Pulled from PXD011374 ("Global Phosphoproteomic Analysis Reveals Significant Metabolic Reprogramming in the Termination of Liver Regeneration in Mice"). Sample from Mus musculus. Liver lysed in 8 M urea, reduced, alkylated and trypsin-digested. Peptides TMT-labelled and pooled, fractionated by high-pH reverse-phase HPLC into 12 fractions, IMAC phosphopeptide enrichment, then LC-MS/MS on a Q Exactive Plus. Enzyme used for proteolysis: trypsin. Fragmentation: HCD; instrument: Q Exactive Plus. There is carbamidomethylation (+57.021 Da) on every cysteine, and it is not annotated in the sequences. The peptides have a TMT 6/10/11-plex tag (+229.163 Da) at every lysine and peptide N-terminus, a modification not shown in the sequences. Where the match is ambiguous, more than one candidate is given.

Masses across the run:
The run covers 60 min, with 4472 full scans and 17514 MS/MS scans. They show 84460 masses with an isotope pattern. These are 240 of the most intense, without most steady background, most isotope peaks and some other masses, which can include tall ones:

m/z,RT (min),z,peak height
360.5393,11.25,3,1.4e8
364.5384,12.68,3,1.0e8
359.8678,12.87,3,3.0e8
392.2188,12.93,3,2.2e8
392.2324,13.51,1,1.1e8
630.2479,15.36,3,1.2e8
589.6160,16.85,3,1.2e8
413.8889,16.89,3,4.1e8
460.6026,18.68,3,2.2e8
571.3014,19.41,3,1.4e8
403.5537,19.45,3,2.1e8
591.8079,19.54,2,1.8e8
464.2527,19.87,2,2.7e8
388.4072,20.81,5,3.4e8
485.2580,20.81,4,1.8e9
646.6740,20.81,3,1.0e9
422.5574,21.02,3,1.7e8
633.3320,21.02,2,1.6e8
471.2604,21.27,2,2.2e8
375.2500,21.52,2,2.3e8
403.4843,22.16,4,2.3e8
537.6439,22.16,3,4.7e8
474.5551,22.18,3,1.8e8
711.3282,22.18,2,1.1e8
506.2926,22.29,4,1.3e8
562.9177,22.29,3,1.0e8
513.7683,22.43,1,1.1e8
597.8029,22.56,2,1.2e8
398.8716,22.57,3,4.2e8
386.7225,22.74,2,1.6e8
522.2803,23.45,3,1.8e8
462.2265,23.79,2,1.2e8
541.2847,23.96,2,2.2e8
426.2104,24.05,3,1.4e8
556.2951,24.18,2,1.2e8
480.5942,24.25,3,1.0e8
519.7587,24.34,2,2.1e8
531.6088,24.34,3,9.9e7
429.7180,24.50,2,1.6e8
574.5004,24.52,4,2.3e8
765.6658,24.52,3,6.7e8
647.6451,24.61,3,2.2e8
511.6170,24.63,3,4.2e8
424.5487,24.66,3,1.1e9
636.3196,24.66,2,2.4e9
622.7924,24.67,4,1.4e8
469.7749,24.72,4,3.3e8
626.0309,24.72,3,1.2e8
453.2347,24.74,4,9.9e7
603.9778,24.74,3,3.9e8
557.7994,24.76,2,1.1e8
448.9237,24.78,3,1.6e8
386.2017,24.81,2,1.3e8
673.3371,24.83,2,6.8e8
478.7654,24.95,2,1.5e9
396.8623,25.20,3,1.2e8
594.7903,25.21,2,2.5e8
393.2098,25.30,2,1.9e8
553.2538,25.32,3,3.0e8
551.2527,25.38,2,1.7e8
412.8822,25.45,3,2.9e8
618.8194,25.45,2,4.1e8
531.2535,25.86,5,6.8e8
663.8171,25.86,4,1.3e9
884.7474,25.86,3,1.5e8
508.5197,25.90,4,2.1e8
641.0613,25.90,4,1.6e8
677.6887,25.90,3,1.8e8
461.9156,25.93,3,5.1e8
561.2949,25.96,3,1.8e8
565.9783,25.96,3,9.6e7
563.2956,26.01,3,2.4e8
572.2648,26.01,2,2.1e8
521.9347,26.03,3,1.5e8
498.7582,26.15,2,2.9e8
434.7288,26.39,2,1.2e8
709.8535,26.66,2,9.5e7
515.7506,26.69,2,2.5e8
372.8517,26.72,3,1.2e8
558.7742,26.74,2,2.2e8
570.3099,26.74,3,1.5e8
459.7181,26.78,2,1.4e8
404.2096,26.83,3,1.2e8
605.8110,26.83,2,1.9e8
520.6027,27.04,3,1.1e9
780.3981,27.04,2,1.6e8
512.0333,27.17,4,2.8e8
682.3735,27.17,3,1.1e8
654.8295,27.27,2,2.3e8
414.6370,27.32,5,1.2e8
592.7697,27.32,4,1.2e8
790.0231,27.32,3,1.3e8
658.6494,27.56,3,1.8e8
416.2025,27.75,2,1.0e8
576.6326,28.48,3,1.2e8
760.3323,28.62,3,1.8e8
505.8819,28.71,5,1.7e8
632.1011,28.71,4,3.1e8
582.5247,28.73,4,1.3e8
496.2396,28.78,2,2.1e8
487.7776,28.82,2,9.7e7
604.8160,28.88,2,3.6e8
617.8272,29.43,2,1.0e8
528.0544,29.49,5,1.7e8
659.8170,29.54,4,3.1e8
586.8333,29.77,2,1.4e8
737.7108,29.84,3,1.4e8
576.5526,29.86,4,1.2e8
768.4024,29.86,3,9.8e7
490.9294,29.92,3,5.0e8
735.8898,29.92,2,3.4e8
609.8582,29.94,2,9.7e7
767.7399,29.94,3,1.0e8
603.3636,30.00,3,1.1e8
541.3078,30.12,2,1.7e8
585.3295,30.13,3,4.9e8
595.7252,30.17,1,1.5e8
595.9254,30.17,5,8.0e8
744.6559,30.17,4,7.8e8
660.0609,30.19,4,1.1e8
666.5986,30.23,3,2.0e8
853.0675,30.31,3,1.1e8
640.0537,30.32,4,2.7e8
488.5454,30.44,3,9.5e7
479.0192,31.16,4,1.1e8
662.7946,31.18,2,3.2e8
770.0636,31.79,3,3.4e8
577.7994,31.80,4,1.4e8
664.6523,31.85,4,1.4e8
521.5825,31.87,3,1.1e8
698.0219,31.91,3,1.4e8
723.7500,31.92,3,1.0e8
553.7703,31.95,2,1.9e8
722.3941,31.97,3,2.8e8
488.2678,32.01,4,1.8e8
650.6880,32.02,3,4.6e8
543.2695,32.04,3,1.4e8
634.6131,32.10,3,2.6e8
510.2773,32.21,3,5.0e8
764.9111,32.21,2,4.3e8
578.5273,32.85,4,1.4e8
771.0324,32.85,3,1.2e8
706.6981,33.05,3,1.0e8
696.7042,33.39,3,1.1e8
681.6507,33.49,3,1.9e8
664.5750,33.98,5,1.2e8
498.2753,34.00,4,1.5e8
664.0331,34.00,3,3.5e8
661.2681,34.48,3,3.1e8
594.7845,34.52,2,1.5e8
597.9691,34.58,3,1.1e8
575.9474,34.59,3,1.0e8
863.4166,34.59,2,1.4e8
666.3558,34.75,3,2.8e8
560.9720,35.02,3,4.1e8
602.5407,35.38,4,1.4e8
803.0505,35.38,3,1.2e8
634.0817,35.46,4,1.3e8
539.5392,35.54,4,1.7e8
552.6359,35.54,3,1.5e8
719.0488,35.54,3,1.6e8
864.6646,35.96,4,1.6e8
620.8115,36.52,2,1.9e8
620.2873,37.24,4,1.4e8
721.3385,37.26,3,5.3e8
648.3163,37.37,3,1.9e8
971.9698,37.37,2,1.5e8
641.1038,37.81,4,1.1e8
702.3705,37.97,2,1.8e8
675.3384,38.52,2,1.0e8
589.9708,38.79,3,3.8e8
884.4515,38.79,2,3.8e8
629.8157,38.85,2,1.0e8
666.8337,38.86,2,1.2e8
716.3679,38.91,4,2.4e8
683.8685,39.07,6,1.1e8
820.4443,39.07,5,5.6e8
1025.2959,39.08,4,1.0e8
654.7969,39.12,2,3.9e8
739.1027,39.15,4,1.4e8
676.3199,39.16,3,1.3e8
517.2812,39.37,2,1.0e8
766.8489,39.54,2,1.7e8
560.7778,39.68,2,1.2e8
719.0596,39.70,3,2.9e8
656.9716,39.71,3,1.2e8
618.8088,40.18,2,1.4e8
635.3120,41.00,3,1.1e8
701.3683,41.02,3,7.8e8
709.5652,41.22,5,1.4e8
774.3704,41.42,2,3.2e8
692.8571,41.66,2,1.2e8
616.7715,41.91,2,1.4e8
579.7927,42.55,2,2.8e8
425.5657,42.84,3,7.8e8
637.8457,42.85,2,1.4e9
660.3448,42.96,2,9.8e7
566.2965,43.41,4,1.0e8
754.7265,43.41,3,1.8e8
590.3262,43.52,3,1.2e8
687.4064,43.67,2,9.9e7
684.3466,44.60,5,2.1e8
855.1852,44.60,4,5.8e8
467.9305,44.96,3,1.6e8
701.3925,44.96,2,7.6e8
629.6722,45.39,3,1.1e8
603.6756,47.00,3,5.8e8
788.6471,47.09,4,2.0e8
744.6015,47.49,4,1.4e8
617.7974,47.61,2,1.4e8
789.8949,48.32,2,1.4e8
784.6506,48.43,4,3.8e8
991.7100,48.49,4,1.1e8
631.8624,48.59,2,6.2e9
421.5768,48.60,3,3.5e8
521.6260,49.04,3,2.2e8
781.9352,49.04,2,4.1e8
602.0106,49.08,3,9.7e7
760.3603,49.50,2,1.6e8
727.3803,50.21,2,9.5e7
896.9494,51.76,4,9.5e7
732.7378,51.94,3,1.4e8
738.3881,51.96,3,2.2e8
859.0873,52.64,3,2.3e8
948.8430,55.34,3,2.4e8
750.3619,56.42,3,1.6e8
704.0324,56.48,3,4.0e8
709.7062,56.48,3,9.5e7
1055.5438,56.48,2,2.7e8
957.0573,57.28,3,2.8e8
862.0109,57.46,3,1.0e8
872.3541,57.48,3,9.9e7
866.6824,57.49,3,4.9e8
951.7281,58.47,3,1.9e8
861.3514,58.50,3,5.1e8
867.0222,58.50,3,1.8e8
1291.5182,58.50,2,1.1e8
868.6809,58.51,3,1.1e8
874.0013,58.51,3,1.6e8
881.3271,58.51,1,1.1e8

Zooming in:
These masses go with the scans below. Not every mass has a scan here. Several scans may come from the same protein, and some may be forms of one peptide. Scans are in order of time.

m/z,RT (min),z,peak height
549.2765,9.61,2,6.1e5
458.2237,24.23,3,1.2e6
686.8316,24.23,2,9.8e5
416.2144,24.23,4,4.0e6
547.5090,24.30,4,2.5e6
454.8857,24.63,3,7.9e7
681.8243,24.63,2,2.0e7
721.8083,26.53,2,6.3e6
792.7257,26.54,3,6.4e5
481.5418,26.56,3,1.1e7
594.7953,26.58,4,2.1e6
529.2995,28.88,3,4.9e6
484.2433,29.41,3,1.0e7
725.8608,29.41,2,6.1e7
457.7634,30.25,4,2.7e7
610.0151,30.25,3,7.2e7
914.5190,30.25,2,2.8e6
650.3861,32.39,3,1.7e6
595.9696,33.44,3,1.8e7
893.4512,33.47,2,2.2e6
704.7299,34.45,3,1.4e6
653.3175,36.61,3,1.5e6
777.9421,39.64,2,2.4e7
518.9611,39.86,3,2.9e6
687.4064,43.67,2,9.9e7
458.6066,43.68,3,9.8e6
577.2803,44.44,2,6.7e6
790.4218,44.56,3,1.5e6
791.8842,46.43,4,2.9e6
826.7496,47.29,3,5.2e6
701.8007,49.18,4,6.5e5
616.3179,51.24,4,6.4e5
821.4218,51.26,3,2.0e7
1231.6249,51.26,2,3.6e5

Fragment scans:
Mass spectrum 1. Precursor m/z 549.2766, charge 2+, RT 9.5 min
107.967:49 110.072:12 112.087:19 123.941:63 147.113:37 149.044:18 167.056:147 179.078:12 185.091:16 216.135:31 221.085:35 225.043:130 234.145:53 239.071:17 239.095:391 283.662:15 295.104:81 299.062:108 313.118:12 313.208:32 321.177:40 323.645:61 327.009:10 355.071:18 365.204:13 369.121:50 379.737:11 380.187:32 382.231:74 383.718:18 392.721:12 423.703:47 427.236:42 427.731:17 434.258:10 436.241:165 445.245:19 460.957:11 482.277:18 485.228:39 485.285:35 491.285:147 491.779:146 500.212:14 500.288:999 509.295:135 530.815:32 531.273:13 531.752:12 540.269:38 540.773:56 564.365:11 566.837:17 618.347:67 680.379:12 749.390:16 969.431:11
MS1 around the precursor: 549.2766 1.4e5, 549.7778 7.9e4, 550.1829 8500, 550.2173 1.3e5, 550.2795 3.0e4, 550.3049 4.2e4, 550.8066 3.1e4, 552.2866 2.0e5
Interpretation: unknown

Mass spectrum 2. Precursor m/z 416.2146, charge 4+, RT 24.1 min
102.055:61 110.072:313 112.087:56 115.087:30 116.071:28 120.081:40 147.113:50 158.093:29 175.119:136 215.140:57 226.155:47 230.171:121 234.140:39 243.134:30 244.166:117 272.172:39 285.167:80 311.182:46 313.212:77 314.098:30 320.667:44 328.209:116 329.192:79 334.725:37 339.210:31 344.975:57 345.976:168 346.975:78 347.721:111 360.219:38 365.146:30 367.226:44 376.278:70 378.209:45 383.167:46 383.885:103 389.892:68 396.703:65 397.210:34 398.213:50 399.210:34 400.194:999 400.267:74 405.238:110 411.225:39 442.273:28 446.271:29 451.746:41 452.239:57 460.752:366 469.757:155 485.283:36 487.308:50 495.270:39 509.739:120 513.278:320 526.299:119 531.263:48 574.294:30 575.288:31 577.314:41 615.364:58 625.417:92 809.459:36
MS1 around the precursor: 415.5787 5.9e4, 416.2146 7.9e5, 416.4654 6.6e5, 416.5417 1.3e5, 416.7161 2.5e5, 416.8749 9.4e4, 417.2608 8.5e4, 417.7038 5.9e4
Interpretation: no peptide assigned

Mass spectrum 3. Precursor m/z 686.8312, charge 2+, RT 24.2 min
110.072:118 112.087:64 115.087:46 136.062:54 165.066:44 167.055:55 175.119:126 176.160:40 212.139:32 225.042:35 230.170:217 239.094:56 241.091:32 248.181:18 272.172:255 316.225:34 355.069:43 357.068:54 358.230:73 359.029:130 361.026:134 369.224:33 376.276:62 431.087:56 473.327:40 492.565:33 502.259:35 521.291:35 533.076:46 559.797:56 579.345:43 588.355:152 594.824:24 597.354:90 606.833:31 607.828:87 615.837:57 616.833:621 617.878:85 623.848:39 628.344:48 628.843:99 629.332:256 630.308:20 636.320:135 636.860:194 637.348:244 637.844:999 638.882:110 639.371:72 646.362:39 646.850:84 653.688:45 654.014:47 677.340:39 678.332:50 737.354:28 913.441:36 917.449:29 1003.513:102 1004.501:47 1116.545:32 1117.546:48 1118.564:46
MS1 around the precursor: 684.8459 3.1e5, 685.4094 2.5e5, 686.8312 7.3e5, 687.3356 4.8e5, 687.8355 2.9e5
Interpretation: QYDGART(+79.97)PR
Estimated probability: 99%
Explained peaks: 112.09 is imm. R-NH3; 175.12 is y1; 230.17 is whole tag; 272.17 is y2; 358.23 is b1; 502.26 is b7-H3PO4²⁺; 521.29 is b2; 636.32 is b3; 637.84 is prec-H3PO4²⁺; 639.37 is y6-H3PO4; 737.35 is y6; 1003.51 is b7-H3PO4

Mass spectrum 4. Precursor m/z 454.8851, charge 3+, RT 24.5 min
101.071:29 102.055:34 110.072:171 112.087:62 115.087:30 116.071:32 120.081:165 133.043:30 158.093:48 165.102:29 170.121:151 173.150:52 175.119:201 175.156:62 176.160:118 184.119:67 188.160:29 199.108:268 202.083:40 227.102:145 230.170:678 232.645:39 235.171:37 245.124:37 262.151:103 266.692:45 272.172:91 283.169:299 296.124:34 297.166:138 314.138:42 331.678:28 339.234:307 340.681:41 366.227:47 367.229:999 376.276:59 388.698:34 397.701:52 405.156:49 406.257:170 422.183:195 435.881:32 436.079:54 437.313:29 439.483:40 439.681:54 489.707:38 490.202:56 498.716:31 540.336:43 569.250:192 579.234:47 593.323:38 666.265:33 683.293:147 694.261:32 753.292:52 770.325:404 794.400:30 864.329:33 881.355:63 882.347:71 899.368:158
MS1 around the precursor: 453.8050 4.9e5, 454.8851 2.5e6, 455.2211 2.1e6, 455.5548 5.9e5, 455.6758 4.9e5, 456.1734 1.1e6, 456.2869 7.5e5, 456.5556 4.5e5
Interpretation: HPESNFCSR
Estimated probability: 99%
Explained peaks: 102.06 is imm. E; 110.07 is imm. H; 112.09 is imm. R-NH3; 120.08 is imm. F; 133.04 is imm. C(cam); 158.09 is y1-NH3; 175.12 is y1; 184.12 is b1²⁺; 199.11 is int PE-CO; 202.08 is int SN; 227.10 is int PE; 230.17 is whole tag; 232.65 is b2²⁺; 245.12 is y2-NH3; 262.15 is y2; 296.12 is int PES-H2O; 297.17 is b3²⁺; 314.14 is int PES; 331.68 is b4-H2O²⁺; 339.23 is a1; 340.68 is b4²⁺; 367.23 is b1; 388.70 is b5-H2O²⁺; 397.70 is b5²⁺; 405.16 is y3-NH3; 422.18 is y3; 489.71 is y8-H2O²⁺; 490.20 is y8-NH3²⁺; 498.72 is y8²⁺; 569.25 is y4; 593.32 is b3; 666.27 is y5-NH3; 683.29 is y5; 753.29 is y6-NH3; 770.33 is y6; 794.40 is b5; 881.36 is y7-H2O; 882.35 is y7-NH3; 899.37 is y7

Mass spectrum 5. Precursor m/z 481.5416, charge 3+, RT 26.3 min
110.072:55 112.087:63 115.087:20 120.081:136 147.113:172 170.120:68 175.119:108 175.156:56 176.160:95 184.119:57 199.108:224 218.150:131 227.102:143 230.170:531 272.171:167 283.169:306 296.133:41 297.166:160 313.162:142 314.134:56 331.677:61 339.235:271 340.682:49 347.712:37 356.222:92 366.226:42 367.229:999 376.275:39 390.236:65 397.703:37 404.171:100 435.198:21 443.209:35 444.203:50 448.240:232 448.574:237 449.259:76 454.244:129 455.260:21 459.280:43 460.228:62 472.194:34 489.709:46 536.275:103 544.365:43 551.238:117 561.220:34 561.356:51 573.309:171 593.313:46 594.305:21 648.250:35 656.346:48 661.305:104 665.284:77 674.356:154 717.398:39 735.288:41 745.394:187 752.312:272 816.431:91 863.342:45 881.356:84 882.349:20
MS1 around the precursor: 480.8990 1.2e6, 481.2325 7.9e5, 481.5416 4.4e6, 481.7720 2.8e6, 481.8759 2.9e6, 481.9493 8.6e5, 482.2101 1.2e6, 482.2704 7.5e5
Against scan 4, this peptide measures about 79.97 Da heavier. Recurring here: scan 4's b1, b1²⁺, b3²⁺, b4²⁺, b5²⁺ and y1.
Interpretation: HPESNFCS(+79.97)R
Estimated probability: 99%
Explained peaks: 110.07 is imm. H; 112.09 is imm. R-NH3; 120.08 is imm. F; 175.12 is y1; 184.12 is b1²⁺; 230.17 is whole tag; 297.17 is b3²⁺; 314.13 is int PES; 331.68 is b4-H2O²⁺; 339.24 is a1; 340.68 is b4²⁺; 367.23 is b1; 397.70 is b5²⁺; 404.17 is y3-H3PO4; 489.71 is y8-H3PO4²⁺; 551.24 is y4-H3PO4; 665.28 is y5-H3PO4; 752.31 is y6-H3PO4; 881.36 is y7-H3PO4

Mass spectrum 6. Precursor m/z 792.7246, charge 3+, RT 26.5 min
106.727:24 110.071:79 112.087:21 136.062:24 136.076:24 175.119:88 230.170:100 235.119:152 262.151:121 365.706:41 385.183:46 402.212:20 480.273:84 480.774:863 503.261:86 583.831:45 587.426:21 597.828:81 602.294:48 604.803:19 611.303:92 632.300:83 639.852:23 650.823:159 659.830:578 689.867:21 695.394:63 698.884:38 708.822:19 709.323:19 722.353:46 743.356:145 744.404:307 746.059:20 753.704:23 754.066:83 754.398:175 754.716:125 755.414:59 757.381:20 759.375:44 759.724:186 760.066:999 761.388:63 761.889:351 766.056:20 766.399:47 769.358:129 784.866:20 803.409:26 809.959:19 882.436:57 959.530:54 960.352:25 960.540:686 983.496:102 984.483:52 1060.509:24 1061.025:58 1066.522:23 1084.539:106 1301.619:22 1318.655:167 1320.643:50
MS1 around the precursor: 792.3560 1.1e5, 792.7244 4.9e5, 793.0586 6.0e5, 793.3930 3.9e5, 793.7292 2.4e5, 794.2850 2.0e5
Interpretation: KEEDPHTTLHETAS(+79.97)SR
Estimated probability: 85%
Also possible: KEEDPHTTLHET(+79.97)ASSR, 10%
The site of the modification is ambiguous.
Explained peaks (first sequence): 110.07 is imm. H; 112.09 is imm. R-NH3; 175.12 is y1; 230.17 is whole tag; 235.12 is int PH; 262.15 is y2; 385.18 is y7-H3PO4²⁺; 402.21 is y4-H3PO4; 480.77 is b4²⁺; 503.26 is y5-H3PO4; 587.43 is b1; 597.83 is b6²⁺; 611.30 is y11-H3PO4²⁺; 632.30 is y6-H3PO4; 639.85 is b7-NH3²⁺; 659.83 is y12-H3PO4²⁺; 689.87 is b8-H2O²⁺; 698.88 is b8²⁺; 708.82 is y12²⁺; 709.32 is y12²⁺ 13C; 755.41 is b9²⁺; 760.07 is prec-H3PO4³⁺; 769.36 is y7-H3PO4; 882.44 is y8-H3PO4; 960.54 is b4; 983.50 is y9-H3PO4; 1084.54 is y10-H3PO4; 1318.66 is y12-H3PO4

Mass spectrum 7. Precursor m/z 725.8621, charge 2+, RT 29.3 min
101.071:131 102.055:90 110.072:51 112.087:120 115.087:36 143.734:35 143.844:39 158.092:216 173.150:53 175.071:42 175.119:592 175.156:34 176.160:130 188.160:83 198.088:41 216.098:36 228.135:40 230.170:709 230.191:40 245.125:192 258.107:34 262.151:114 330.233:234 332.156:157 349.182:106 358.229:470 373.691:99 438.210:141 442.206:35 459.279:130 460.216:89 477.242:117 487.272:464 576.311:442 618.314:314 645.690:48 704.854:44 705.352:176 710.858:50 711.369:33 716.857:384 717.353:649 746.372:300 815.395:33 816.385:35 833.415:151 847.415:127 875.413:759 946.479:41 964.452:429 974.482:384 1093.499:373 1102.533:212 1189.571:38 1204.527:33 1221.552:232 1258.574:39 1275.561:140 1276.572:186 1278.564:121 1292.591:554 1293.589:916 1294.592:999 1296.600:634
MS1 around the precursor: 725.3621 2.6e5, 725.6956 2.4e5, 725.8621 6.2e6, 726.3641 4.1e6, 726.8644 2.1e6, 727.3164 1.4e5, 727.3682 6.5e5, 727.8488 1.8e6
Interpretation: QEMQEVQSSR
Estimated probability: 99%
Explained peaks: 101.07 is imm. Q; 102.06 is imm. E; 112.09 is imm. R-NH3; 158.09 is y1-NH3; 175.07 is int SS; 175.12 is y1; 198.09 is int QS-H2O; 216.10 is int QS; 228.14 is int VQ; 230.17 is whole tag; 245.13 is y2-NH3; 258.11 is int QE; 262.15 is y2; 330.23 is a1; 332.16 is y3-NH3; 349.18 is y3; 358.23 is b1; 459.28 is a2; 460.22 is y4-NH3; 477.24 is y4; 487.27 is b2; 576.31 is y5; 618.31 is b3; 705.35 is y6; 716.86 is prec-H2O²⁺; 717.35 is prec-NH3²⁺; 746.37 is b4; 815.40 is y7-H2O; 816.39 is y7-NH3; 833.42 is y7; 847.42 is a5; 875.41 is b5; 964.45 is y8; 974.48 is b6; 1093.50 is y9; 1102.53 is b7; 1189.57 is b8

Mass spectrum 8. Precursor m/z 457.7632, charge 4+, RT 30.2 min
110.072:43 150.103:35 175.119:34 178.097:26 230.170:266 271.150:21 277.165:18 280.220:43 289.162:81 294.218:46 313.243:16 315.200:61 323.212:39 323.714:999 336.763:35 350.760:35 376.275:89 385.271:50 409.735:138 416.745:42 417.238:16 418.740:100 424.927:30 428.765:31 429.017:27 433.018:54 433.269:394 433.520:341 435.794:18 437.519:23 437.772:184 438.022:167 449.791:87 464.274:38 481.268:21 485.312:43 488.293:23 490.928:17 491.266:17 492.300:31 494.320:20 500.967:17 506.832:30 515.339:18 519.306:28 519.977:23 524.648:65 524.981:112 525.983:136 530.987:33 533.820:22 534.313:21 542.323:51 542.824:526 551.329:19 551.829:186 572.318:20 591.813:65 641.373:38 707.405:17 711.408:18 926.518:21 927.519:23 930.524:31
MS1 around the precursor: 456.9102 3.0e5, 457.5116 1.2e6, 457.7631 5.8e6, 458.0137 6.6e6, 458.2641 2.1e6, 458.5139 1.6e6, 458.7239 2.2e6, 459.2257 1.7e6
Interpretation: KLS(+79.97)EADNRK
Estimated probability: 99%
Explained peaks: 230.17 is whole tag; 271.15 is int NR; 294.22 is b1²⁺; 315.20 is y3-NH3²⁺; 323.71 is y3²⁺; 350.76 is b2²⁺; 376.28 is y1; 385.27 is b3-H3PO4²⁺; 416.75 is y5²⁺; 433.27 is prec-H3PO4⁴⁺; 433.52 is prec-H3PO4⁴⁺ 13C; 449.79 is b4-H3PO4²⁺; 481.27 is y6²⁺; 485.31 is b5-H3PO4²⁺; 542.82 is b6-H3PO4²⁺; 572.32 is y8-H3PO4²⁺; 591.81 is b6²⁺

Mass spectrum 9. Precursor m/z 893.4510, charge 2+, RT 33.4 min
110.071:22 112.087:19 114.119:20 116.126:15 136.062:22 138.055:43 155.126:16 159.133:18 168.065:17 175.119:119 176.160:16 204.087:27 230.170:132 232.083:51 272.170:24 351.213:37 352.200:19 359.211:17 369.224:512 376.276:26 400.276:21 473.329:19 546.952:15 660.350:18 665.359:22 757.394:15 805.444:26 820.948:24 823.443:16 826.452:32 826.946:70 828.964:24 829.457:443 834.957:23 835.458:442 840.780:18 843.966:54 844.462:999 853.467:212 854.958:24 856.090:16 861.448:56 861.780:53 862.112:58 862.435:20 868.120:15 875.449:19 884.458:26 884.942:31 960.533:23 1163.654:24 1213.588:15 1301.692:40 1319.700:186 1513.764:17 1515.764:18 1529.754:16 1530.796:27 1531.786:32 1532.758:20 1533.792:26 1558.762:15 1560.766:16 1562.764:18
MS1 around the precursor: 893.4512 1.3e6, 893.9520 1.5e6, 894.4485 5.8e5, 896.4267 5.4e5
Interpretation: EKENGFSS(+79.97)PPR
Estimated probability: 95%
Explained peaks: 112.09 is imm. R-NH3; 175.12 is y1; 230.17 is whole tag; 272.17 is y2; 351.21 is y3-H2O; 352.20 is y3-NH3; 359.21 is b1; 369.22 is y3; 660.35 is b8-H3PO4²⁺; 665.36 is y10-H3PO4²⁺; 757.39 is b10-H3PO4²⁺; 844.46 is prec-H3PO4²⁺; 884.46 is prec-H2O²⁺; 884.94 is prec-NH3²⁺; 1163.65 is b6; 1319.70 is b8-H3PO4

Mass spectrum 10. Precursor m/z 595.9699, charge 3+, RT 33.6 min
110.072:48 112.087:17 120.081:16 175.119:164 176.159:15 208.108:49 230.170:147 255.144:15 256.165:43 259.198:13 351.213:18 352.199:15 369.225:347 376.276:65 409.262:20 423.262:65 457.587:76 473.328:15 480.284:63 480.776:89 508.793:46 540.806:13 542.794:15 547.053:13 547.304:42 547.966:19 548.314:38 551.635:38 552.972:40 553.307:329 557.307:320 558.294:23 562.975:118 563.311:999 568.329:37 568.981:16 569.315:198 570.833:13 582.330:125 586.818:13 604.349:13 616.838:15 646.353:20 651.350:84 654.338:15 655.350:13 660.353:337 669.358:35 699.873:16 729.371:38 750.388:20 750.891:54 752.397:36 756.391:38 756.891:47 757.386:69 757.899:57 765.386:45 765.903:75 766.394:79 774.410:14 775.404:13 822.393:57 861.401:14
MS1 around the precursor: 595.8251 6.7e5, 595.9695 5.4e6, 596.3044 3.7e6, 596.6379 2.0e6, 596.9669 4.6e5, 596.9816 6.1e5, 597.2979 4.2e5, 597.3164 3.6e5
Interpretation: EKENGFSS(+79.97)PPR
Estimated probability: 65%
Also possible: EKENGFS(+79.97)SPPR, 30%
The site of the modification is ambiguous.
Explained peaks (first sequence): 112.09 is imm. R-NH3; 120.08 is imm. F; 175.12 is y1; 230.17 is whole tag; 255.14 is y2-NH3; 351.21 is y3-H2O; 352.20 is y3-NH3; 369.23 is y3; 423.26 is b3²⁺; 480.28 is b4²⁺; 508.79 is b5²⁺; 563.31 is prec-H3PO4³⁺; 582.33 is b6²⁺; 616.84 is b7-H2O²⁺; 660.35 is b8-H3PO4²⁺; 729.37 is y7-H3PO4

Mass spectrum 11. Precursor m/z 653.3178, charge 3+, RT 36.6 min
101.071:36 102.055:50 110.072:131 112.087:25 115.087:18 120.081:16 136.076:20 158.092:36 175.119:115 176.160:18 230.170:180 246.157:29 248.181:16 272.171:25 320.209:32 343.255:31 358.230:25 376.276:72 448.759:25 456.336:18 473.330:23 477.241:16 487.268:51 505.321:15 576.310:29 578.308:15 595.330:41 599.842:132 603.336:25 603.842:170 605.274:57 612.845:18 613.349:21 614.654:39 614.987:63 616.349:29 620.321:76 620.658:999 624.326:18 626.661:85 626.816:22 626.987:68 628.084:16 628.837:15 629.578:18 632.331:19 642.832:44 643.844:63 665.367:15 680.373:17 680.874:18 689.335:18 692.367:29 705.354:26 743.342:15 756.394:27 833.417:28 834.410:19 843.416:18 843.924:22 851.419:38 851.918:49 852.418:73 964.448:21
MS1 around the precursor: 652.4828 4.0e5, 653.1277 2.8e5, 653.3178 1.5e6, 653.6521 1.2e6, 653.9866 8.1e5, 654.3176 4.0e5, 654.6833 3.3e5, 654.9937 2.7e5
Against scan 7, the neutral mass is about 507.22 Da heavier. Recurring here: that scan's y1, y4, y5, y6, y7 and y8.
Interpretation: ALS(+79.97)RQEMQEVQSSR
Estimated probability: 99%
Explained peaks: 101.07 is imm. Q; 102.06 is imm. E; 112.09 is imm. R-NH3; 158.09 is y1-NH3; 175.12 is y1; 230.17 is whole tag; 320.21 is b4-H3PO4²⁺; 448.76 is b6-H3PO4²⁺; 477.24 is y4; 576.31 is y5; 578.31 is b8-H3PO4²⁺; 620.66 is prec-H3PO4³⁺; 642.83 is b9-H3PO4²⁺; 689.34 is y11²⁺; 692.37 is b10-H3PO4²⁺; 705.35 is y6; 756.39 is b11-H3PO4²⁺; 833.42 is y7; 843.42 is b13-H3PO4²⁺; 843.92 is b13-H3PO4²⁺ 13C; 964.45 is y8

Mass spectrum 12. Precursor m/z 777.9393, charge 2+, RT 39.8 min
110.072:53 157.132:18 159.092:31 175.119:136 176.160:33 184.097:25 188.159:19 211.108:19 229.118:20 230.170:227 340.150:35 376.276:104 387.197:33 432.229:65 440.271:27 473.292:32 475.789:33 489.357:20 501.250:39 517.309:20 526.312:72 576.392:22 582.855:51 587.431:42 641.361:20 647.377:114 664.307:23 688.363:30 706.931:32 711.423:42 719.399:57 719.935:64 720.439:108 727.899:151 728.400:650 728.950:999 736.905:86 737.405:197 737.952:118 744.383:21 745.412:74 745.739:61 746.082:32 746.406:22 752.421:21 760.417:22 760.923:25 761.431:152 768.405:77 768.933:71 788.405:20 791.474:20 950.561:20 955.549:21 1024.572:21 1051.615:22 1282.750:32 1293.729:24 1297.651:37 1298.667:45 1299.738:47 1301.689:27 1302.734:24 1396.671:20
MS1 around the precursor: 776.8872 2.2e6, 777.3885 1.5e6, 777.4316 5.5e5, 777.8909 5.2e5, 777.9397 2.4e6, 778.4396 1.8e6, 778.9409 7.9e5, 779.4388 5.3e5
Interpretation: KLS(+79.97)ISTPDR
Estimated probability: 90%
Explained peaks: 175.12 is y1; 230.17 is whole tag; 387.20 is y3; 587.43 is b1; 688.36 is y6; 728.95 is prec-H3PO4²⁺; 768.93 is prec-H2O²⁺

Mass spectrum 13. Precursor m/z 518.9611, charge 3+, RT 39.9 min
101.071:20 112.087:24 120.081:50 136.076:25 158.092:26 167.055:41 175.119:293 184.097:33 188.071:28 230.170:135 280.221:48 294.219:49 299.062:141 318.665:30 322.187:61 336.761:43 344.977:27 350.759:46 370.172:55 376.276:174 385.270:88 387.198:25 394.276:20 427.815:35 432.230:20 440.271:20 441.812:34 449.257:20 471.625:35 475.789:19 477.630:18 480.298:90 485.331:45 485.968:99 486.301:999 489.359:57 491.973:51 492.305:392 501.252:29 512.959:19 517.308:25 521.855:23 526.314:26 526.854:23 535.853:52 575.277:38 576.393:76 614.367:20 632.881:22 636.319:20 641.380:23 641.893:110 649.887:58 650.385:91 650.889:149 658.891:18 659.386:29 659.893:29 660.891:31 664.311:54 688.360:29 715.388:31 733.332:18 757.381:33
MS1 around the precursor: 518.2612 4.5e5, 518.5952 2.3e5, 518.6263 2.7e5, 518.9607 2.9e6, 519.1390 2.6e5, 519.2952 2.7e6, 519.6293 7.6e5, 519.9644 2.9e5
Same neutral mass as scan 12, at another charge and at about the same time. The peaks in common include that scan's y1, y3 and y6.
Interpretation: KLS(+79.97)ISTPDR
Estimated probability: 99%
Explained peaks: 112.09 is imm. R-NH3; 158.09 is y1-NH3; 175.12 is y1; 230.17 is whole tag; 294.22 is b1²⁺; 350.76 is b2²⁺; 370.17 is y3-NH3; 385.27 is b3-H3PO4²⁺; 387.20 is y3; 441.81 is b4-H3PO4²⁺; 485.33 is b5-H3PO4²⁺; 486.30 is prec-H3PO4³⁺; 512.96 is prec-H2O³⁺; 535.85 is b6-H3PO4²⁺; 575.28 is y5; 641.89 is b8-H3PO4²⁺; 688.36 is y6; 757.38 is y7-H3PO4

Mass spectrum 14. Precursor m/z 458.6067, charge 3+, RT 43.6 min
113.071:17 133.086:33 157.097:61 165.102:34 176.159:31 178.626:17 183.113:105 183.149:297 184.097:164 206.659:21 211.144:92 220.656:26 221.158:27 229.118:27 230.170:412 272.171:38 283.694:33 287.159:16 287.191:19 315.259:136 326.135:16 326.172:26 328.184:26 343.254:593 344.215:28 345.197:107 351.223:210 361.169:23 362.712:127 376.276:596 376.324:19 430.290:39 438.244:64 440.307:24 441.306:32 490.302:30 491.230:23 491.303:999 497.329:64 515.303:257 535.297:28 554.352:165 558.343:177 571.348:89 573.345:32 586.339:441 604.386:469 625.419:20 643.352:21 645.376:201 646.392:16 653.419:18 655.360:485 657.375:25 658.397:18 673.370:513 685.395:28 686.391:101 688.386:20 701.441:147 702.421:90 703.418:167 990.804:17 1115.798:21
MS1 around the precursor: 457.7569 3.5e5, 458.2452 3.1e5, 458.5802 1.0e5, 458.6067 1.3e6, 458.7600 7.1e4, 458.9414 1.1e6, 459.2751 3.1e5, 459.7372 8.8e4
Interpretation: IDGASPLDK
Estimated probability: 99%
Explained peaks: 183.15 is int PL-CO; 211.14 is int PL; 229.12 is int LD; 230.17 is whole tag; 315.26 is a1; 326.17 is int PLD; 343.25 is b1; 351.22 is y4²⁺; 376.28 is y1; 430.29 is a2; 491.30 is y2; 515.30 is b3; 558.34 is a4; 586.34 is b4; 604.39 is y3; 645.38 is a5; 655.36 is b5-H2O; 673.37 is b5; 701.44 is y4

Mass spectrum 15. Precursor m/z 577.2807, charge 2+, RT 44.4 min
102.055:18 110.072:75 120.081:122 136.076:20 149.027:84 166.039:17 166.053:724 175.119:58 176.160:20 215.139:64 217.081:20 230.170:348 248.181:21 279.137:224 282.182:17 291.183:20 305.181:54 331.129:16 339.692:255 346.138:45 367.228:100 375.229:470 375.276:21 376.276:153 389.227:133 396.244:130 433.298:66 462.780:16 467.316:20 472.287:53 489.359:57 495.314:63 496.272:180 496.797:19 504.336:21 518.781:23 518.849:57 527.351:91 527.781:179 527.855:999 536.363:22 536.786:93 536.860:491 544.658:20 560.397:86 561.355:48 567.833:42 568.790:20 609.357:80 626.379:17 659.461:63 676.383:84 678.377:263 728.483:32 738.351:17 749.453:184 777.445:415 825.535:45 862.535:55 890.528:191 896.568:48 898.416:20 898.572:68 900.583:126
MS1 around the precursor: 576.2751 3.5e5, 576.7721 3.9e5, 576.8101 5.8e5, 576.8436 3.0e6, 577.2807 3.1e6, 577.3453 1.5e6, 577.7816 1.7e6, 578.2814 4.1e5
Interpretation: HELS(+79.97)VIM(+15.99)
Estimated probability: 85%
Also possible: HELS(+79.97)VLM(+15.99), 15%
These differ only by I and L, which have the same mass.
Explained peaks (first sequence): 102.06 is imm. E; 110.07 is imm. H; 166.05 is y1; 215.14 is y2-CH4SO; 230.17 is whole tag; 279.14 is y2; 339.69 is b4-H3PO4²⁺; 367.23 is b1; 389.23 is b5-H3PO4²⁺; 496.27 is b2; 609.36 is b3; 678.38 is b4-H3PO4; 777.45 is b5-H3PO4; 890.53 is b6-H3PO4

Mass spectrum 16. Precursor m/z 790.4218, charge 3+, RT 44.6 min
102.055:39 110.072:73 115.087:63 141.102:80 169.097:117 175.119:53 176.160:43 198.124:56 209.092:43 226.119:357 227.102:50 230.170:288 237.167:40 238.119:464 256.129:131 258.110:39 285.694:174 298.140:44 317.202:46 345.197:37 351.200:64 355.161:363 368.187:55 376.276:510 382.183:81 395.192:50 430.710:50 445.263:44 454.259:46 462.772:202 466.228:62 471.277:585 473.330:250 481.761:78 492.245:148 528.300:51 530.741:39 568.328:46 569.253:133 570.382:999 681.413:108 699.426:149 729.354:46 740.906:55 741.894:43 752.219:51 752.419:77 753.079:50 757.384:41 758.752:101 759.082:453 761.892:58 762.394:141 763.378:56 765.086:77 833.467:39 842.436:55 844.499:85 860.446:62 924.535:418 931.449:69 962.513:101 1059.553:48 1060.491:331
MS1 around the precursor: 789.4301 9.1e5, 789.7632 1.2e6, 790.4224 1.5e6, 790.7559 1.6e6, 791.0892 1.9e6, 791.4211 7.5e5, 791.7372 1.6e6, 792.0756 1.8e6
Interpretation: unassigned

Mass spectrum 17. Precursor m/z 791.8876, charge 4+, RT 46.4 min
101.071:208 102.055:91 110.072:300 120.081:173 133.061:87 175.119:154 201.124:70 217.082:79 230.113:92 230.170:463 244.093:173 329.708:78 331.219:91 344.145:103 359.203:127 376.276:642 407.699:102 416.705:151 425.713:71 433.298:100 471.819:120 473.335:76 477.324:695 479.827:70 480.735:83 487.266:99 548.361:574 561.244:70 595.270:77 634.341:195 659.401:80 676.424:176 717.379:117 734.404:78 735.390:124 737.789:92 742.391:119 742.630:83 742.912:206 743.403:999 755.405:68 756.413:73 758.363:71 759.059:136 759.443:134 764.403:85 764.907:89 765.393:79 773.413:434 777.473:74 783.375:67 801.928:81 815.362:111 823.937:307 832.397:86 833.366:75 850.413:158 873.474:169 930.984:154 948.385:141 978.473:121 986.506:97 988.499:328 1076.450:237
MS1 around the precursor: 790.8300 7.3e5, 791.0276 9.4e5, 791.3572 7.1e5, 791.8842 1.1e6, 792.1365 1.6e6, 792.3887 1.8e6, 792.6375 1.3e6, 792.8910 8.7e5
Interpretation: TS(+79.97)SFTDQLDDVTPNRENASTQATK
Estimated probability: 55%
Also possible: TSS(+79.97)FTDQLDDVTPNRENASTQATK, 45%
The site of the modification is ambiguous.
Explained peaks (first sequence): 101.07 is imm. Q; 102.06 is imm. E; 120.08 is imm. F; 201.12 is int VT; 217.08 is int TD; 230.11 is int TQ; 230.17 is whole tag; 244.09 is int DQ; 329.71 is y4-H2O²⁺; 331.22 is b1; 344.15 is int LDD; 376.28 is y1; 477.32 is y2; 548.36 is y3; 634.34 is b4-H3PO4; 676.42 is y4; 735.39 is b5-H3PO4; 764.40 is y12-H2O²⁺; 764.91 is y12-NH3²⁺; 773.41 is y12²⁺; 777.47 is y5; 815.36 is b5-H2O; 823.94 is y13²⁺; 833.37 is b5; 850.41 is b6-H3PO4; 873.47 is y14²⁺; 930.98 is y15²⁺; 948.39 is b6; 978.47 is b7-H3PO4; 988.50 is y16²⁺; 1076.45 is b7

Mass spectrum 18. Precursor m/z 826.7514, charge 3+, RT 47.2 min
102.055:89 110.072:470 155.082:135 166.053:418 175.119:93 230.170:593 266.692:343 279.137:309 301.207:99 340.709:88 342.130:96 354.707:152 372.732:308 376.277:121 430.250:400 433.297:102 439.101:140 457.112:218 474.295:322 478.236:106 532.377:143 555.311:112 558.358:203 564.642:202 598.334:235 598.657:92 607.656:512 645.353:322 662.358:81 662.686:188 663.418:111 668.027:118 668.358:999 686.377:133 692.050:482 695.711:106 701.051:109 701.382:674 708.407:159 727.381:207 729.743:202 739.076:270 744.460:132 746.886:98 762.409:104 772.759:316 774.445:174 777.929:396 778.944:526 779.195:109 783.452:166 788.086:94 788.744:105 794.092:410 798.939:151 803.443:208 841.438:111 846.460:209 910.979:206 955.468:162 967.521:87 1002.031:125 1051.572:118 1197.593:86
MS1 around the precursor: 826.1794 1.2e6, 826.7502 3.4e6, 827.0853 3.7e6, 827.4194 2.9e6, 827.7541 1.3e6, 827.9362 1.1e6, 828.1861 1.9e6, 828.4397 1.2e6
Interpretation: AEPAENNLEKHELS(+79.97)VIM(+15.99)
Estimated probability: 99%
Explained peaks: 102.06 is imm. E; 110.07 is imm. H; 166.05 is y1; 230.17 is whole tag; 279.14 is y2; 301.21 is b1; 430.25 is b2; 598.33 is b4; 727.38 is b5; 777.93 is b10²⁺; 794.09 is prec-H3PO4³⁺; 846.46 is b11²⁺; 910.98 is b12²⁺; 955.47 is b7; 967.52 is b13²⁺; 1002.03 is b14-H3PO4²⁺; 1051.57 is b15-H3PO4²⁺; 1197.59 is b9

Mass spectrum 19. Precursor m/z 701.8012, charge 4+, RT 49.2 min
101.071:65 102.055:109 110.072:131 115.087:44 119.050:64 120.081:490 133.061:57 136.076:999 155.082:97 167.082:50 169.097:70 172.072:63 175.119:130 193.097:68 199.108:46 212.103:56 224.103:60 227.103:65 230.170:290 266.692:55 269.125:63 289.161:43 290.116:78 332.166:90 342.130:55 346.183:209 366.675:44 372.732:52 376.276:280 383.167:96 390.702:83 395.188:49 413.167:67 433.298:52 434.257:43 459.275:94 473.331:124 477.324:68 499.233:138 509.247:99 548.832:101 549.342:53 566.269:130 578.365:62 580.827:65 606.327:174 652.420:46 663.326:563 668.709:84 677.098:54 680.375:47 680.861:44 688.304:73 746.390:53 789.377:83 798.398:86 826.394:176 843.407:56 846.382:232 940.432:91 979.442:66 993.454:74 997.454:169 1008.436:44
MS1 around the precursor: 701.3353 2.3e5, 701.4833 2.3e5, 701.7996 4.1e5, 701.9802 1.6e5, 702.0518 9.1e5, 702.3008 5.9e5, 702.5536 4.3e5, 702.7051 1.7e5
Interpretation: GFGDGYNGYGGGPGGGNFGGS(+79.97)PGYGGGR
Estimated probability: 99%
Explained peaks: 120.08 is imm. F; 136.08 is imm. Y; 155.08 is int GP; 172.07 is int NG; 175.12 is y1; 212.10 is int GGP; 230.17 is whole tag; 269.13 is int GGGP; 289.16 is y3; 332.17 is y7²⁺; 346.18 is y4; 366.68 is y8-H3PO4²⁺; 383.17 is int PGGGN; 395.19 is y9-H3PO4²⁺; 434.26 is b2; 509.25 is y5; 566.27 is y6; 663.33 is b5; 688.30 is y16-H3PO4²⁺; 789.38 is y9-H3PO4; 798.40 is a6; 826.39 is b6; 846.38 is y10-H3PO4; 940.43 is b7; 979.44 is b8-H2O; 993.45 is y11-H3PO4; 997.45 is b8

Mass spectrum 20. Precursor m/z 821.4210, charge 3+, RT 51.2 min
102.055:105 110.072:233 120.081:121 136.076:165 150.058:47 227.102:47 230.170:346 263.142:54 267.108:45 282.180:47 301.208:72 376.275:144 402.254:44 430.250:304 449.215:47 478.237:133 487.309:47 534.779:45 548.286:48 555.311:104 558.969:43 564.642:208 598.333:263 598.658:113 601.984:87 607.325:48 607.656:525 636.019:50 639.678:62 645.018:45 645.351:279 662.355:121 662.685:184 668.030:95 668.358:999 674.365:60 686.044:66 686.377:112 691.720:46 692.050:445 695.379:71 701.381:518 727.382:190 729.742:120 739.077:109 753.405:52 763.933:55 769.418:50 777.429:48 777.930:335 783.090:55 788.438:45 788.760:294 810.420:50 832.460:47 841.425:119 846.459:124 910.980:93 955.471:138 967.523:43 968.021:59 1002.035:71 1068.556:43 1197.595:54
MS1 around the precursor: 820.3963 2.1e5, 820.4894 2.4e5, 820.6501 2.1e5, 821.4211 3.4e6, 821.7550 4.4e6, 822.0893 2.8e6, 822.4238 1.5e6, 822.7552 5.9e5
Against scan 18, this peptide measures about 15.99 Da lighter. The peaks in common include scan 18's b2, b5, b7, b9, b10²⁺, b11²⁺, b12²⁺ and b13²⁺. Moved by the same mass: scan 18's y1 to 150.06, y2 to 263.14.
Interpretation: AEPAENNLEKHELS(+79.97)VIM
Estimated probability: 99%
Explained peaks: 102.06 is imm. E; 110.07 is imm. H; 150.06 is y1; 230.17 is whole tag; 263.14 is y2; 301.21 is b1; 402.25 is a2; 430.25 is b2; 727.38 is b5; 753.41 is int EKHE; 769.42 is b10-NH3²⁺; 777.93 is b10²⁺; 788.76 is prec-H3PO4³⁺; 810.42 is y7-H3PO4; 841.43 is b6; 846.46 is b11²⁺; 910.98 is b12²⁺; 955.47 is b7; 967.52 is b13²⁺; 968.02 is y15-H3PO4²⁺; 1002.04 is b14-H3PO4²⁺; 1068.56 is b8; 1197.60 is b9

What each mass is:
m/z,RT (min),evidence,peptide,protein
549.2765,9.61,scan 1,unlabelled,-
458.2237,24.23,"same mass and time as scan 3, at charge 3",QYDGART(+79.97)PR,Pgrmc2
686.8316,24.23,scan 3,QYDGART(+79.97)PR,Pgrmc2
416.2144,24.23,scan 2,unlabelled,-
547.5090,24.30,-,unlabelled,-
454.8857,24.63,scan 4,HPESNFCSR,Adh1
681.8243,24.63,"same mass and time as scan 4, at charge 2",HPESNFCSR,Adh1
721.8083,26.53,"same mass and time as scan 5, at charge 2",HPESNFCS(+79.97)R,Adh1
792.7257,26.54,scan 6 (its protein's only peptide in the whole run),KEEDPHTTLHETAS(+79.97)SR (site uncertain),Plpp1 (rests on one peptide)
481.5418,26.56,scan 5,HPESNFCS(+79.97)R,Adh1
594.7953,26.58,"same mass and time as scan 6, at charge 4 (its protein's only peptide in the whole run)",KEEDPHTTLHETAS(+79.97)SR (site uncertain),Plpp1 (rests on one peptide)
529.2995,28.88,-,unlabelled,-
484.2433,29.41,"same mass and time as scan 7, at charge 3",QEMQEVQSSR,Hnrnpa2b1
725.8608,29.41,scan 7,QEMQEVQSSR,Hnrnpa2b1
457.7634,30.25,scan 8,KLS(+79.97)EADNRK,Ssr3
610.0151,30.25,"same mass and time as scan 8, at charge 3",KLS(+79.97)EADNRK,Ssr3
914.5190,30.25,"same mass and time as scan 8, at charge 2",KLS(+79.97)EADNRK,Ssr3
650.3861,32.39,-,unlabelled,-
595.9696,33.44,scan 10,EKENGFSS(+79.97)PPR (site uncertain),Top1
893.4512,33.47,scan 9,EKENGFSS(+79.97)PPR,Top1
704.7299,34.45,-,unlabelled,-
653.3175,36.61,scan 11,ALS(+79.97)RQEMQEVQSSR,Hnrnpa2b1
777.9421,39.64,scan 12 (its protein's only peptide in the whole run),KLS(+79.97)ISTPDR,Dis3l2 (rests on one peptide)
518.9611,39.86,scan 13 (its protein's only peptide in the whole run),KLS(+79.97)ISTPDR,Dis3l2 (rests on one peptide)
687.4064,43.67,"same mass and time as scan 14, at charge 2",IDGASPLDK,Adh1
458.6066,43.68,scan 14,IDGASPLDK,Adh1
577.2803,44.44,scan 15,HELS(+79.97)VIM(+15.99),Aqp9
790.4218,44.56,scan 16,unlabelled,-
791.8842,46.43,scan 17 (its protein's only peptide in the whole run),TS(+79.97)SFTDQLDDVTPNRENASTQATK (site uncertain),Golga4 (rests on one peptide)
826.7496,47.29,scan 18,AEPAENNLEKHELS(+79.97)VIM(+15.99),Aqp9
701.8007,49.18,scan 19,GFGDGYNGYGGGPGGGNFGGS(+79.97)PGYGGGR,Hnrnpa2b1
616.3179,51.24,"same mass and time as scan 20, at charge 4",AEPAENNLEKHELS(+79.97)VIM,Aqp9
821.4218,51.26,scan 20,AEPAENNLEKHELS(+79.97)VIM,Aqp9
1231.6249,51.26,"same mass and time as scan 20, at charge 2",AEPAENNLEKHELS(+79.97)VIM,Aqp9

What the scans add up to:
- Scans 4, 5 and 14: 2 peptides of Alcohol dehydrogenase 1 (Adh1, P00329). These scans cover residues 106-114 and 161-169 of its 375 residues.
- Scans 7, 11 and 19: 3 peptides of Heterogeneous nuclear ribonucleoproteins A2/B1 (Hnrnpa2b1, O88569). These scans cover residues 187-200 and 239-266 of its 353 residues.
- Scans 15, 18 and 20: 2 peptides of Aquaporin-9 (Aqp9, Q9JJJ3). These scans cover residues 279-295 of its 295 residues.